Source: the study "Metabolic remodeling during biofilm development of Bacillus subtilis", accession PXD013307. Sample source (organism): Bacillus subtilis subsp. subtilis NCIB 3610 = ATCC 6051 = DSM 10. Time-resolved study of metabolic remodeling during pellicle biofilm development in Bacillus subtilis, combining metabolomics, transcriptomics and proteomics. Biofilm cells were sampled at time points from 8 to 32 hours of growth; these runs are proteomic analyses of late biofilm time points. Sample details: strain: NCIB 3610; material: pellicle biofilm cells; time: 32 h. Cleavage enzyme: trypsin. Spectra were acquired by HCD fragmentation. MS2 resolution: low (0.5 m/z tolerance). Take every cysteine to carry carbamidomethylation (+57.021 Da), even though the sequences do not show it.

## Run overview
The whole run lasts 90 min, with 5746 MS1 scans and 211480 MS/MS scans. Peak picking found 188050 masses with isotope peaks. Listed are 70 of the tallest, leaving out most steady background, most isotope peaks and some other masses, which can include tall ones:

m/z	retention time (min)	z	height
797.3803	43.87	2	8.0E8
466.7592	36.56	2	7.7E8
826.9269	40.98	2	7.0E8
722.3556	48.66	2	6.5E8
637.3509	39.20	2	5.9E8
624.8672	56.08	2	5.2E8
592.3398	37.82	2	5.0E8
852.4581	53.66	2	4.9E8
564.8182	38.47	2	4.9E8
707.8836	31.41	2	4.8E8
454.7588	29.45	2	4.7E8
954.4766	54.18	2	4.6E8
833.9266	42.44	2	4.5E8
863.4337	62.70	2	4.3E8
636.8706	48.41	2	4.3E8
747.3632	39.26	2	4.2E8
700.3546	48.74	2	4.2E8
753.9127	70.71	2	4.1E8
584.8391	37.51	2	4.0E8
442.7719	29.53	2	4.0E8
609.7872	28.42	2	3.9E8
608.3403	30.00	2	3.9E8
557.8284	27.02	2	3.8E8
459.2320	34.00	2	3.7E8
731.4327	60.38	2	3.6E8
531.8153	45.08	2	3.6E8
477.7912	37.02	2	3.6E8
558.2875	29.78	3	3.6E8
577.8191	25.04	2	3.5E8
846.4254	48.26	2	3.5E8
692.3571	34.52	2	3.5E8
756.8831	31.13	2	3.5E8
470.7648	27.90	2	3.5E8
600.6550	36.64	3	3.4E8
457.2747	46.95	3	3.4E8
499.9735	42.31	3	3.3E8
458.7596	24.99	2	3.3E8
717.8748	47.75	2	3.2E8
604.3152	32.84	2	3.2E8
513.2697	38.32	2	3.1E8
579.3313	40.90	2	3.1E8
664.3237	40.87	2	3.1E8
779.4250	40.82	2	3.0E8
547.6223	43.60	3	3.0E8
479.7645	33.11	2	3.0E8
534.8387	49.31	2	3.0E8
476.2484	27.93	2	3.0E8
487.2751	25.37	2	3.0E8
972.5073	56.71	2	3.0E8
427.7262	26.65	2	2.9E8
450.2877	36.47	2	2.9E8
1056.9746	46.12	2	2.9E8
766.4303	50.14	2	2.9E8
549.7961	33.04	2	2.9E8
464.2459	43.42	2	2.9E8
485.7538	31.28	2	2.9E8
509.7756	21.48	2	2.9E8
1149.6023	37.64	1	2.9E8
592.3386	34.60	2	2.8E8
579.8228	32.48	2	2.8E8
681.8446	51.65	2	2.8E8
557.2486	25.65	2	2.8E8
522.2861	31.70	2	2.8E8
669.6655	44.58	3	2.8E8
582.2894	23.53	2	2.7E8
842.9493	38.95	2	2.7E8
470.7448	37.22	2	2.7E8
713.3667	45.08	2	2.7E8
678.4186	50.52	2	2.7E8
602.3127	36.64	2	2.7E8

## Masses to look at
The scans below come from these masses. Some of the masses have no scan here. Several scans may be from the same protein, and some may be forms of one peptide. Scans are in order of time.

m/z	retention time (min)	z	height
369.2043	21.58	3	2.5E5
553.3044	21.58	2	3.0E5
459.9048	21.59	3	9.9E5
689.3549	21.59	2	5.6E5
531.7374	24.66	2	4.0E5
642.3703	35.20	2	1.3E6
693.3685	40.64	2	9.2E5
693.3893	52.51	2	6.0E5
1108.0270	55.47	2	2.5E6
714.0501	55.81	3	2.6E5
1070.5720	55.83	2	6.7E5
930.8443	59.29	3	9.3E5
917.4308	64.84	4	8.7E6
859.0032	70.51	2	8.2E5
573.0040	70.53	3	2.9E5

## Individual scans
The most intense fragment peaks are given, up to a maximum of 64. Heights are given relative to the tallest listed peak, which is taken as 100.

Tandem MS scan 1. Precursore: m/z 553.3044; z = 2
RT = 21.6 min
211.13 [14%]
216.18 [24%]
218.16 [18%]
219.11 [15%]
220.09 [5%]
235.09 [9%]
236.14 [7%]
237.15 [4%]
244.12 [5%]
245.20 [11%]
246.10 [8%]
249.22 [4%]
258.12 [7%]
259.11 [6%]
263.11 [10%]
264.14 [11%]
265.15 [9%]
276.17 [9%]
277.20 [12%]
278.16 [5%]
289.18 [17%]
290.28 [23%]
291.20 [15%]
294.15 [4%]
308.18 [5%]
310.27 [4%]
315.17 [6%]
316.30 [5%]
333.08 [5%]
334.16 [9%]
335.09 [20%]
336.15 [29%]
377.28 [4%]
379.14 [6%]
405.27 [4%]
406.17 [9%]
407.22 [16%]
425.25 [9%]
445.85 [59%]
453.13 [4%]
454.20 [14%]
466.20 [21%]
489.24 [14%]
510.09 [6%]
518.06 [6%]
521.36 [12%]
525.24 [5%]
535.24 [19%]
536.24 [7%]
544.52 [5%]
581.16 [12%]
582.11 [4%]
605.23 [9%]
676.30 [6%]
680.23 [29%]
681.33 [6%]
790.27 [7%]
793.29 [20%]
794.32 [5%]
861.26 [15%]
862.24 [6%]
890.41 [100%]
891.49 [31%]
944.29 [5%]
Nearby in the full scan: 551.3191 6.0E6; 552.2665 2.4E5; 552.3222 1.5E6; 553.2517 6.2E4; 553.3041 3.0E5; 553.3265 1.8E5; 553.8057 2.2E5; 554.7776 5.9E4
Matched peaks: 466.20 y3 +YQR, 581.16 y4 +D, 680.23 y5 +V, 793.29 y6 +L, 890.41 y7 +P, 445.85 y7++, 216.18 b2 +SK, 525.24 b5 +PLV, 263.11 b5++, 582.11 y4 iso1, 681.33 y5 iso1, 794.32 y6 iso1, 891.49 y7 iso1
Sequences that fit:
1) SKPLVDYQR | high
From: Probable metallo-hydrolase YqjP (yqjP, P54553)

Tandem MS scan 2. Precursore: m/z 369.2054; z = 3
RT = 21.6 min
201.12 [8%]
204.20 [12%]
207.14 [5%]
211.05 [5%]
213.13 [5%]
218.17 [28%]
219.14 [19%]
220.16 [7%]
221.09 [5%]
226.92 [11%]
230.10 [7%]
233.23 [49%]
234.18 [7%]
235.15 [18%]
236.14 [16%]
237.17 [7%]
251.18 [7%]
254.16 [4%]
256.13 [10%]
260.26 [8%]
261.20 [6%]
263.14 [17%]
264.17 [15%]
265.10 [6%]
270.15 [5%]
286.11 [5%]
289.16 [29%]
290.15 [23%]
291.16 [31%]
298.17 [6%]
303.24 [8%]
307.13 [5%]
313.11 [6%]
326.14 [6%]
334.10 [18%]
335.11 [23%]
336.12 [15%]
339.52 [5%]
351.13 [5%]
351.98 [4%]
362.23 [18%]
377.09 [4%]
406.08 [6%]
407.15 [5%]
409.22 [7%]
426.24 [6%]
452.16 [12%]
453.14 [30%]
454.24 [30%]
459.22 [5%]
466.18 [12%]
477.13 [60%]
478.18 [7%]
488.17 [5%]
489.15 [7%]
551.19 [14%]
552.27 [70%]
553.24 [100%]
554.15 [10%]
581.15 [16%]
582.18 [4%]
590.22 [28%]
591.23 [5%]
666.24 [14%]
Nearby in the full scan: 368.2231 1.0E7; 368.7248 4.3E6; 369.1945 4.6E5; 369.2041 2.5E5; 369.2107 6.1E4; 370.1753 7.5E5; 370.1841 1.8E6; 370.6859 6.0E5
The same neutral mass as scan 1, at another charge and at about the same time. Shared peaks include scan 1's b5++, y3 and y4.
Matched peaks: 303.24 y2 +QR, 466.18 y3 +Y, 581.15 y4 +D, 291.16 y4++, 313.11 b3 +SKP, 426.24 b4 +L, 263.14 b5++ +V, 582.18 y4 iso1
Sequences that fit:
1) SKPLVDYQR | fairly high
From: Probable metallo-hydrolase YqjP (yqjP, P54553)

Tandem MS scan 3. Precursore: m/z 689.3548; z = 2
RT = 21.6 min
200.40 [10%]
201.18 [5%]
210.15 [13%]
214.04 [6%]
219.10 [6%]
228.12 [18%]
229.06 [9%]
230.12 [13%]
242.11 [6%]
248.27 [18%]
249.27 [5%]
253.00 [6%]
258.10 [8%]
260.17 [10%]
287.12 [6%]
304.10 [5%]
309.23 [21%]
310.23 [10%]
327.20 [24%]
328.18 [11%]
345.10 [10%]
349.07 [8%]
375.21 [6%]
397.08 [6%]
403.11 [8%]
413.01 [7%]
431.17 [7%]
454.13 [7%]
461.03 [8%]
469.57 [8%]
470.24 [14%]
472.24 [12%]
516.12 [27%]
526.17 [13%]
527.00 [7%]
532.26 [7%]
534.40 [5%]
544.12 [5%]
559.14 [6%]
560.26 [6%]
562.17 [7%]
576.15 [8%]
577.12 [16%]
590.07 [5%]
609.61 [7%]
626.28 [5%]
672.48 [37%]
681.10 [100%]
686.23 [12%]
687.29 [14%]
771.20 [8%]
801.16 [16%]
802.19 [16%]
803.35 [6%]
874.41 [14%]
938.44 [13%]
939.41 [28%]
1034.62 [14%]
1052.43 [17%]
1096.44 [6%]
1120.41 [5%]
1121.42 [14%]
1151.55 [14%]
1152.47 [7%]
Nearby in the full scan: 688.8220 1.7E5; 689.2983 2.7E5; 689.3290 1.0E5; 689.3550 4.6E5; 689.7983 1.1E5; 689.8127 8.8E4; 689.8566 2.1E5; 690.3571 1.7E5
Matched peaks: 248.27 y2 +TK, 349.07 y3 +T, 686.23 y6 +SSY, 801.16 y7 +D, 938.44 y8 +H, 526.17 y9++ +L, 576.15 y10++ +V, 228.12 b2 +QV, 327.20 b3 +V, 577.12 b5 +LH, 230.12 y2-H2O, 210.15 b2-H2O, 309.23 b3-H2O
Sequences that fit:
1) QVVLHDSSYTTK | high
From: Flagellar assembly factor FliW (fliW, P96503)

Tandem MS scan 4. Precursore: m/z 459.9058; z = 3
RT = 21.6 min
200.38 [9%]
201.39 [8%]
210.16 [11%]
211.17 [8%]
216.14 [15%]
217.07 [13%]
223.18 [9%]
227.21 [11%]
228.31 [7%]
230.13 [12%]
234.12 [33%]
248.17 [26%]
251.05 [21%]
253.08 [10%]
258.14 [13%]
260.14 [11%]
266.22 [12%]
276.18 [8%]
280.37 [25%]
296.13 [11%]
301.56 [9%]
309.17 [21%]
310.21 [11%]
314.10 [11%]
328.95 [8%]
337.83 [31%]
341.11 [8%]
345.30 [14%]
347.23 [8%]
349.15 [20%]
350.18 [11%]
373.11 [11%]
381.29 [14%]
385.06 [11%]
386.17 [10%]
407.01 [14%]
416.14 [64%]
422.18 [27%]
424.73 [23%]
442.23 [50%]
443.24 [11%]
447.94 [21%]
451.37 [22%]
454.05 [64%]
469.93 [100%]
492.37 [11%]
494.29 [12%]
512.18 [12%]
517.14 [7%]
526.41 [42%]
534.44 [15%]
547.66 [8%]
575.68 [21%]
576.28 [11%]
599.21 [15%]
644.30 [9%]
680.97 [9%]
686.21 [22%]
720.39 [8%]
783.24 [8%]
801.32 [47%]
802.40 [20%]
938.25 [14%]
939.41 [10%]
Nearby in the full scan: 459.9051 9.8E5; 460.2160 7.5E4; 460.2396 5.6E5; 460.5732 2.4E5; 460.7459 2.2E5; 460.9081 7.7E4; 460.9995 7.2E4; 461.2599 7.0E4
Same neutral mass as scan 3, in a different charge state and at about the same time. Recurring here: scan 3's y2, y3, y6, y7, y8, y9++ and y10++.
Matched peaks: 248.17 y2 +TK, 349.15 y3 +T, 512.18 y4 +Y, 599.21 y5 +S, 686.21 y6 +S, 801.32 y7 +D, 938.25 y8 +H, 469.93 y8++, 526.41 y9++ +L, 575.68 y10++ +V, 230.13 y2-H2O, 517.14 y9-H2O++, 210.16 b2-H2O, 309.17 b3-H2O, 422.18 b4-H2O, 337.83 b6-H2O++, 454.05 precursor-H2O+++, 802.40 y7 iso1, 939.41 y8 iso1
Sequences that fit:
1) QVVLHDSSYTTK | high
From: Flagellar assembly factor FliW (fliW, P96503)

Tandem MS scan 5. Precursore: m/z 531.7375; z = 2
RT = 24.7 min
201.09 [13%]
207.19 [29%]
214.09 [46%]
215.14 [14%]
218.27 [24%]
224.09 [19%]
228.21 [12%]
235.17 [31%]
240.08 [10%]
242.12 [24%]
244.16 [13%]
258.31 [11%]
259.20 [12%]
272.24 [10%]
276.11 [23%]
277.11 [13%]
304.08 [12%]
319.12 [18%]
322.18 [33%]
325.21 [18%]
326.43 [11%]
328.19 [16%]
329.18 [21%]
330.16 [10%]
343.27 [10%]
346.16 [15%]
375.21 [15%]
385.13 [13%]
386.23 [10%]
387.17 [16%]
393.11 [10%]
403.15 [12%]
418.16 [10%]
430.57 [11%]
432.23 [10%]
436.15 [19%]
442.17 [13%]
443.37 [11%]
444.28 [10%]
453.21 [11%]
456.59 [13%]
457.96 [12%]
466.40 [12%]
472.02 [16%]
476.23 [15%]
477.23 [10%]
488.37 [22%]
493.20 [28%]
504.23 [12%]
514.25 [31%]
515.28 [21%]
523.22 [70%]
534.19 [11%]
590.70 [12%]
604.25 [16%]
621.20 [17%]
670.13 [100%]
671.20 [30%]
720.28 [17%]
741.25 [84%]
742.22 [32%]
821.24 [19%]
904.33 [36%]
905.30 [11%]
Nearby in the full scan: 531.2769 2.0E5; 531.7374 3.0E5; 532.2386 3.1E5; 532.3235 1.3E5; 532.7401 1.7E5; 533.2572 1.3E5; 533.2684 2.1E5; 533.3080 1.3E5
Matched peaks: 276.11 y2 +TR, 436.15 y3 +C, 523.22 y4 +S, 670.13 y5 +F, 741.25 y6 +A, 904.33 y7 +Y, 488.37 y8++ +A, 322.18 b3 +SAY, 393.11 b4 +A, 418.16 y3-H2O, 304.08 b3-H2O, 375.21 b4-H2O, 671.20 y5 iso1, 742.22 y6 iso1, 905.30 y7 iso1
Sequences that fit:
1) SAYAFSCTR | high
From: Probable metallo-hydrolase YqjP (yqjP, P54553)

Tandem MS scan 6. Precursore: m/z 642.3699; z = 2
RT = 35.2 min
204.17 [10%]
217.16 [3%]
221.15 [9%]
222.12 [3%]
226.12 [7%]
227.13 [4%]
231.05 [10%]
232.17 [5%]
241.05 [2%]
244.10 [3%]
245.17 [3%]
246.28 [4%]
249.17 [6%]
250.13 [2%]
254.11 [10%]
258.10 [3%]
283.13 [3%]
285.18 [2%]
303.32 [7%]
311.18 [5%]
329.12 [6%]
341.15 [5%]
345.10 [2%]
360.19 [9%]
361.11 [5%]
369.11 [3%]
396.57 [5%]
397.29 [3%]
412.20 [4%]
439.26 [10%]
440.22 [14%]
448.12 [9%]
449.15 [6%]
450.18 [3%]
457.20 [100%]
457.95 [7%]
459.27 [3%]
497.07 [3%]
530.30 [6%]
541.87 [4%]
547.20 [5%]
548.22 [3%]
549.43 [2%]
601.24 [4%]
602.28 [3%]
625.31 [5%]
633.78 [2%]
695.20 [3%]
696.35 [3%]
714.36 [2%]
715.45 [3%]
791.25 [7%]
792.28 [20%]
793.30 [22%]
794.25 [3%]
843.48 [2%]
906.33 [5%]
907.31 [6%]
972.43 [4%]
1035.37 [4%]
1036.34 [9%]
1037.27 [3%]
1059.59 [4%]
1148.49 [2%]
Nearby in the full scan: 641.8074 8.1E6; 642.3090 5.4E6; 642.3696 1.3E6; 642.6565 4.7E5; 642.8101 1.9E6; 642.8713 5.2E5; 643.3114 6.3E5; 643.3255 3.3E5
Matched peaks: 246.28 y2 +VK, 360.19 y3 +N, 459.27 y4 +V, 530.30 y5 +A, 601.24 y6 +A, 714.36 y7 +L, 285.18 a3
Sequences that fit:
1) ALQEQLAAVNVK | fairly high
From: Probable metallo-hydrolase YqjP (yqjP, P54553)

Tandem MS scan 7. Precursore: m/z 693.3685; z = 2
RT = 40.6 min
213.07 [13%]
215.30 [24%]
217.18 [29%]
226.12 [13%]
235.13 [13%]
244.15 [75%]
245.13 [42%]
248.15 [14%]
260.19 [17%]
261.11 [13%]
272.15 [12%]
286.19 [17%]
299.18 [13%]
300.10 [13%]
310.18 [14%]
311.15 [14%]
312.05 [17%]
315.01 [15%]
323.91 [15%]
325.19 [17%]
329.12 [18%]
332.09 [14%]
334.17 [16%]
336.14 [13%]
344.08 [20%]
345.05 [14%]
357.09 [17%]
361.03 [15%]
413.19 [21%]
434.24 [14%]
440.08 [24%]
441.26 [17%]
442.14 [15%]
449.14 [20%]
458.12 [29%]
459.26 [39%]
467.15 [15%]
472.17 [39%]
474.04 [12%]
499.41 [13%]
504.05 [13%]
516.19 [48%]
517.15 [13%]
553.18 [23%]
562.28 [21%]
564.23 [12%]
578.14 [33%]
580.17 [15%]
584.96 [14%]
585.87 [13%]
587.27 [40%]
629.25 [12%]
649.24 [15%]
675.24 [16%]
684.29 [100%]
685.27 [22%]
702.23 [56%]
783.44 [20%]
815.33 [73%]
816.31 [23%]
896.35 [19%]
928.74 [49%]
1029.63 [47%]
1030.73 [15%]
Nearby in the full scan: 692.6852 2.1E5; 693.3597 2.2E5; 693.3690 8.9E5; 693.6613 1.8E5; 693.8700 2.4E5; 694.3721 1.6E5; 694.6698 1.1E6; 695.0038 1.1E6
Matched peaks: 248.15 y2 +TK, 459.26 y4 +PN, 516.19 y5 +G, 587.27 y6 +A, 702.23 y7 +D, 815.33 y8 +I, 1029.63 y10 +TL, 244.15 b3 +GDA, 357.09 b4 +L, 458.12 b5 +T, 226.12 b3-H2O, 440.08 b5-H2O, 553.18 b6-H2O, 329.12 a4, 517.15 y5 iso1, 816.31 y8 iso1, 1030.73 y10 iso1
Sequences that fit:
1) GDALTLIDAGPNTK | high
From: Probable metallo-hydrolase YqjP (yqjP, P54553)

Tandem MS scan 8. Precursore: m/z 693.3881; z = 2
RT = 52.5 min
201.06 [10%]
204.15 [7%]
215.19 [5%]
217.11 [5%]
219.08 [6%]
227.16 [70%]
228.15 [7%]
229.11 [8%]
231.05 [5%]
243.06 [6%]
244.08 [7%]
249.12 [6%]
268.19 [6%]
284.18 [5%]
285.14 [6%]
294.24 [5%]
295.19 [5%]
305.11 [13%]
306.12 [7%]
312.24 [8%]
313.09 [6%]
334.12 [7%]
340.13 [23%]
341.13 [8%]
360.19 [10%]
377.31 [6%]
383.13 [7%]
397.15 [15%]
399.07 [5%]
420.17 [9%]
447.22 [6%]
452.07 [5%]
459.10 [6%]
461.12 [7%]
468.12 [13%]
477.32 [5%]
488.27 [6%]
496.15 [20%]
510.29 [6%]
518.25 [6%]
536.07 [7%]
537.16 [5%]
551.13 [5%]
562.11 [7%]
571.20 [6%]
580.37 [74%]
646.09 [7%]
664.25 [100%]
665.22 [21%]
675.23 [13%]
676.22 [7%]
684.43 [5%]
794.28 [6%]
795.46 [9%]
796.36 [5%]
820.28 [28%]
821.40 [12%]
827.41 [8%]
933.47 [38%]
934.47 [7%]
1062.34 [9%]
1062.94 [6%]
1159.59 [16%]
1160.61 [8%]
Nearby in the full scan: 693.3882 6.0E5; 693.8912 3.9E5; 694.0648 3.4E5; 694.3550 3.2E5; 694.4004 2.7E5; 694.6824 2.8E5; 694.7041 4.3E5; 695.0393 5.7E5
Matched peaks: 204.15 y2 +GK, 305.11 y3 +T, 420.17 y4 +D, 664.25 y6 +PF, 820.28 y8 +GV, 933.47 y9 +L, 1159.59 y11 +PE, 580.37 y11++, 227.16 b2 +LL, 684.43 precursor-H2O++, 665.22 y6 iso1, 821.40 y8 iso1, 934.47 y9 iso1, 1160.61 y11 iso1
Sequences that fit:
1) LLPELGVPFDTGK | high
From: Probable metallo-hydrolase YqjP (yqjP, P54553)

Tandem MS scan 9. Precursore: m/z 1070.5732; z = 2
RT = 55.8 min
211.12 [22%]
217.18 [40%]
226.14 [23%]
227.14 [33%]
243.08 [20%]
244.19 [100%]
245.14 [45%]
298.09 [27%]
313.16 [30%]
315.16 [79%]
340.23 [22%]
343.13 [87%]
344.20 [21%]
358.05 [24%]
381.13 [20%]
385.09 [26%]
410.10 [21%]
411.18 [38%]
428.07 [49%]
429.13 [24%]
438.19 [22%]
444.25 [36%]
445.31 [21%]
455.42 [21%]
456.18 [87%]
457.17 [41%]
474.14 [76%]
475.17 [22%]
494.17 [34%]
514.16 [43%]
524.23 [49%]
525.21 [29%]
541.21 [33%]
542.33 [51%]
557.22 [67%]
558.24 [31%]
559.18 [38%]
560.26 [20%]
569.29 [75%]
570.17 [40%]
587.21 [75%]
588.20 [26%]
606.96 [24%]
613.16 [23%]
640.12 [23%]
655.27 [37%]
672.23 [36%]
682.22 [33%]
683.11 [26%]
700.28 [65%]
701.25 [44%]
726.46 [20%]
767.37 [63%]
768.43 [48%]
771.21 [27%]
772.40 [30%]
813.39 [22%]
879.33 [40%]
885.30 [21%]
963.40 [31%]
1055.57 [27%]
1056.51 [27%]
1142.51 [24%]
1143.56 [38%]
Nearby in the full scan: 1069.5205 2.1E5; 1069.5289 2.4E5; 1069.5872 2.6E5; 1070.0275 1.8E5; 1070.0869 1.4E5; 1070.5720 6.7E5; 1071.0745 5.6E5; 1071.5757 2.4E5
Matched peaks: 244.19 y2 +PK, 315.16 y3 +A, 444.25 y4 +E, 557.22 y5 +L, 767.37 y7 +PI, 1055.57 y10 +SSN, 1142.51 y11 +S, 474.14 b5, 587.21 b6 +L, 700.28 b7 +L, 813.39 b8 +L, 226.14 y2-H2O, 298.09 y3-NH3, 456.18 b5-H2O, 569.29 b6-H2O, 682.22 b7-H2O, 217.18 a2, 475.17 b5 iso1, 558.24 y5 iso1, 588.20 b6 iso1
Sequences that fit:
1) MLGGDLLLANSSSNPILEAPK | high
From: Probable metallo-hydrolase YqjP (yqjP, P54553)

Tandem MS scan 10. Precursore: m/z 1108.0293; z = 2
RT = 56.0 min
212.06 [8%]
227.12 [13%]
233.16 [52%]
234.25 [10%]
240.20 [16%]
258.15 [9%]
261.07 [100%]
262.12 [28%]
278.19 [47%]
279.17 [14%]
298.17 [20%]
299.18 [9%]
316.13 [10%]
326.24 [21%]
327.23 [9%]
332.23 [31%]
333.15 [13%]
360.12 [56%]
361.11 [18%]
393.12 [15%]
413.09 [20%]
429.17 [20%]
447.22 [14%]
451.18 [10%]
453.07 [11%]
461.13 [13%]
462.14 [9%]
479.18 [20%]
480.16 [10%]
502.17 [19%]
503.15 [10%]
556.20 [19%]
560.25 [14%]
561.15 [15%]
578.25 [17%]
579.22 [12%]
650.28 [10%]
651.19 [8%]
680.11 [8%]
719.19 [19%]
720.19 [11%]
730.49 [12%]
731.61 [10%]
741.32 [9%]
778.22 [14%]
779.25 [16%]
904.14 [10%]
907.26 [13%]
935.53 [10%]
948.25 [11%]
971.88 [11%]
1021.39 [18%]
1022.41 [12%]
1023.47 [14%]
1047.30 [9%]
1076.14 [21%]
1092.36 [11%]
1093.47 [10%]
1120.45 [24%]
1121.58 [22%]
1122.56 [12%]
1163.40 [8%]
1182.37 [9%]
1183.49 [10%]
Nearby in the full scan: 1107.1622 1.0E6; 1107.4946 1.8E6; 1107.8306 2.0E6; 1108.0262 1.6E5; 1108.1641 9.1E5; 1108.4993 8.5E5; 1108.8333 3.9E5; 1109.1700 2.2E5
Matched peaks: nothing assigned
Sequences that fit: unknown

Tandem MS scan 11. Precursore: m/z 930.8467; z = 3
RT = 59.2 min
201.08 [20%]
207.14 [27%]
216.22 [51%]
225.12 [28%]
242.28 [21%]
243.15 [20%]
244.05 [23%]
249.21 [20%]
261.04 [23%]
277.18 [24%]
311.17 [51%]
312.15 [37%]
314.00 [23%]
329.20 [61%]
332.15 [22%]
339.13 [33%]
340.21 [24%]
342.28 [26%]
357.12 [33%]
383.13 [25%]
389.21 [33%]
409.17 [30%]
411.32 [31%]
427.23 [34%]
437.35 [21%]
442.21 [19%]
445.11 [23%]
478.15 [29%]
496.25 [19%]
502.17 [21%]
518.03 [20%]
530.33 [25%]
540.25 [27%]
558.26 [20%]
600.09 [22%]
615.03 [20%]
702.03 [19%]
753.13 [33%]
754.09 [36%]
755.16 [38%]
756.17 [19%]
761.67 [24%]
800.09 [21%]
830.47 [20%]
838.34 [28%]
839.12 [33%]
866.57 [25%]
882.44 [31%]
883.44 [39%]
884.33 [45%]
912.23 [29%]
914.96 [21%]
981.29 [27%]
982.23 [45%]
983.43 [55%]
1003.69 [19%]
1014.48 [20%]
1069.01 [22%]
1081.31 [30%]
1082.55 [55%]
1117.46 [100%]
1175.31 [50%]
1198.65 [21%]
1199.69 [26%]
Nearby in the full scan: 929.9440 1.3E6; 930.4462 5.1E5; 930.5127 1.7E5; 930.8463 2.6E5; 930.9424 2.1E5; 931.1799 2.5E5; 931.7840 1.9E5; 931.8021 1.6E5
Matched peaks: 389.21 y3 +IEK, 502.17 y4 +L, 1198.65 y11, 600.09 y11++, 761.67 y14++ +HGE, 838.34 y16++ +PG, 912.23 y17++ +F, 1069.01 y20++ +TIV, 1117.46 y21++ +P, 201.08 b2 +LS, 329.20 b3 +Q, 442.21 b4 +L, 755.16 b7 +DPT, 311.17 b3-H2O, 540.25 b5-NH3, 756.17 b7 iso1
Sequences that fit:
1) LSQLDPTIVFPGHGEPITSVQALIEK isolated at M+1 | fairly high
2) LSQLDPTIVFPGHGEPITSVQ(+0.98)ALIEK | very low
From: Probable metallo-hydrolase YqjP (yqjP, P54553)

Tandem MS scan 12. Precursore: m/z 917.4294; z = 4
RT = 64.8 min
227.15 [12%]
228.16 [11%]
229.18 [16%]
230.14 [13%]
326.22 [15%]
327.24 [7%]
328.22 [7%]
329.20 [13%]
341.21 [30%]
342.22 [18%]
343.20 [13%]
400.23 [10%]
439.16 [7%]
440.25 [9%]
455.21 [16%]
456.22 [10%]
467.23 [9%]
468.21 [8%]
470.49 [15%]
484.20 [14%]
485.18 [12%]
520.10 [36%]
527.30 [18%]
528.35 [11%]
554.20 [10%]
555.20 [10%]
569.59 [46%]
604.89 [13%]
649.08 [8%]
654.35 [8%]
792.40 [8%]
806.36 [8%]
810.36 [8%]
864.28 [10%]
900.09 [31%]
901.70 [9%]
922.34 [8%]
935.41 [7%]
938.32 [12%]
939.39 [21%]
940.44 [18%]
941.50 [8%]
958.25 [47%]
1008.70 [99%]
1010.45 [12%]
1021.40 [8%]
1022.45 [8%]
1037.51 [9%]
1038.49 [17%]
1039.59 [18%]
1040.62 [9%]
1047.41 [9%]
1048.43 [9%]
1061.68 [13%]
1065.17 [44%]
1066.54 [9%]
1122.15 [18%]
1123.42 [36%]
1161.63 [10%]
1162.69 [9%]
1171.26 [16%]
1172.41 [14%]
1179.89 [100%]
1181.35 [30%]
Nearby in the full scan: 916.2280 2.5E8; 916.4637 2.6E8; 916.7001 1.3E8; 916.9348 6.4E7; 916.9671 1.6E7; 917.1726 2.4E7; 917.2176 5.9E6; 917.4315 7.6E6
Matched peaks: nothing assigned
Sequences that fit: none found

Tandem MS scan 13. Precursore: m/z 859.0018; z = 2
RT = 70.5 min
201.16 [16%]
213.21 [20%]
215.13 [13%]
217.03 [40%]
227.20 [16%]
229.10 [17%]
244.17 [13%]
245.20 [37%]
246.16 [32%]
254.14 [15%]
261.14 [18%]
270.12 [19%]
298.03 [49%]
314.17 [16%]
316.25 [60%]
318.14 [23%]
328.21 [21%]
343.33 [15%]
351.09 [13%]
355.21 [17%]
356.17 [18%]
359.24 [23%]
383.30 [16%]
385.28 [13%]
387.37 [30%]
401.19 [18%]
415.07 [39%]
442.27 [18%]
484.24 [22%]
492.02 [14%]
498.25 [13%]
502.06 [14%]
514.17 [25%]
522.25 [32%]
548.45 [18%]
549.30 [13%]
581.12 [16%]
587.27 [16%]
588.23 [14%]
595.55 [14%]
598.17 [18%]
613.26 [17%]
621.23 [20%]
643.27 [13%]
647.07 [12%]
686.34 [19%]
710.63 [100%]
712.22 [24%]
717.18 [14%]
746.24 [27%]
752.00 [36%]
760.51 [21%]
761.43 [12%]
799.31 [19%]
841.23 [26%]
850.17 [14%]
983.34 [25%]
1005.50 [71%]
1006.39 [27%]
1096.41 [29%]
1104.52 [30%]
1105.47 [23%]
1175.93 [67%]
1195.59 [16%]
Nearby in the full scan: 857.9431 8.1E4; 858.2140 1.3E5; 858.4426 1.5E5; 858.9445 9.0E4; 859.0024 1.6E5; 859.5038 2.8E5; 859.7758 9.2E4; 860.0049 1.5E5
Matched peaks: 359.24 y3 +LVK, 522.25 y4 +Y, 621.23 y5 +V, 1005.50 y9, 1104.52 y10 +V, 1175.93 y11 +A, 710.63 y13++ +PF, 298.03 b3 +VPT, 613.26 b6 +PFA, 712.22 b7 +V, 983.34 b10 +GDV, 1096.41 b11 +I, 1195.59 b12 +V, 229.10 y2-NH3, 270.12 a3, 514.17 a5, 850.17 precursor-H2O++, 1006.39 y9 iso1, 1105.47 y10 iso1
Sequences that fit:
1) VPTPFAVGDVIVYLVK | high
From: Probable metallo-hydrolase YqjP (yqjP, P54553)

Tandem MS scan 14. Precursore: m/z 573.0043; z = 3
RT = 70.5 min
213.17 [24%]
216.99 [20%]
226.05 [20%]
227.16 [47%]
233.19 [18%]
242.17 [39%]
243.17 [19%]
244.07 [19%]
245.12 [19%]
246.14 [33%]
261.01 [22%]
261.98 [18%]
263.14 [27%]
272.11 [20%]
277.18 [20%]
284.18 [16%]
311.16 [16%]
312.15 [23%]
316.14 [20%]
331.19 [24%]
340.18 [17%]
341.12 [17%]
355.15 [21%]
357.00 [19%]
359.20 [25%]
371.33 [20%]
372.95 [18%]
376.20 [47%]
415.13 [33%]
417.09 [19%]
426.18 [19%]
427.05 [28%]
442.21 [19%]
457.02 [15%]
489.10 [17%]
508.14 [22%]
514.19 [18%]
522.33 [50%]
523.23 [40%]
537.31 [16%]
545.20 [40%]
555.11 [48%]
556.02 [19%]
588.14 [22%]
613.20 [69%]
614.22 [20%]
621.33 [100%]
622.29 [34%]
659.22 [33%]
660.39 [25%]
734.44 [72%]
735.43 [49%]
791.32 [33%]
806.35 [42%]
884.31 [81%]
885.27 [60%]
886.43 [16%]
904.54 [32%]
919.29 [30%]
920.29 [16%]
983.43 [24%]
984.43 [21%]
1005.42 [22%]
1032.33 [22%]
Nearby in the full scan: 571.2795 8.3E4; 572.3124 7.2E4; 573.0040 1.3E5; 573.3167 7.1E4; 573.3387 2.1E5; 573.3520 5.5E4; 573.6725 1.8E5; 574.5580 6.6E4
The same neutral mass as scan 13, in a different charge state and at about the same time. Shared peaks include scan 13's b6, b10, y3, y4, y5 and y9.
Matched peaks: 246.14 y2 +VK, 359.20 y3 +L, 522.33 y4 +Y, 621.33 y5 +V, 311.16 y5++, 734.44 y6 +I, 1005.42 y9 +GDV, 613.20 b6, 884.31 b9 +VGD, 983.43 b10 +V, 376.20 b8-H2O++, 614.22 b6 iso1, 622.29 y5 iso1, 885.27 b9 iso1
Sequences that fit:
1) VPTPFAVGDVIVYLVK | high
From: Probable metallo-hydrolase YqjP (yqjP, P54553)

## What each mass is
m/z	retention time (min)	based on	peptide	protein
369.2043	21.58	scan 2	SKPLVDYQR	yqjP
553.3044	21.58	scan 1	SKPLVDYQR	yqjP
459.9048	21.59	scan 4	QVVLHDSSYTTK	fliW
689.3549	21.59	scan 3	QVVLHDSSYTTK	fliW
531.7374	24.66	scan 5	SAYAFSCTR	yqjP
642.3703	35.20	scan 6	ALQEQLAAVNVK	yqjP
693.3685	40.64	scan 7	GDALTLIDAGPNTK	yqjP
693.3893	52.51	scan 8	LLPELGVPFDTGK	yqjP
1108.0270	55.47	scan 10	unknown	-
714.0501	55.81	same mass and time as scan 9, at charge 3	MLGGDLLLANSSSNPILEAPK	yqjP
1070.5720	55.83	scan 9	MLGGDLLLANSSSNPILEAPK	yqjP
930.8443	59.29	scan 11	LSQLDPTIVFPGHGEPITSVQALIEK isolated at M+1	yqjP
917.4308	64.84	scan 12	unknown	-
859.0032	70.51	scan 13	VPTPFAVGDVIVYLVK	yqjP
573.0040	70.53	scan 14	VPTPFAVGDVIVYLVK	yqjP

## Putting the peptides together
- Scans 1, 2, 5, 6, 7, 8, 9, 11, 13 and 14: 8 peptides of Probable metallo-hydrolase YqjP (yqjP, P54553). These scans cover residues 11-40, 45-56, 112-124, 131-139, 180-200, 206-214 and 219-244 of its 319 residues.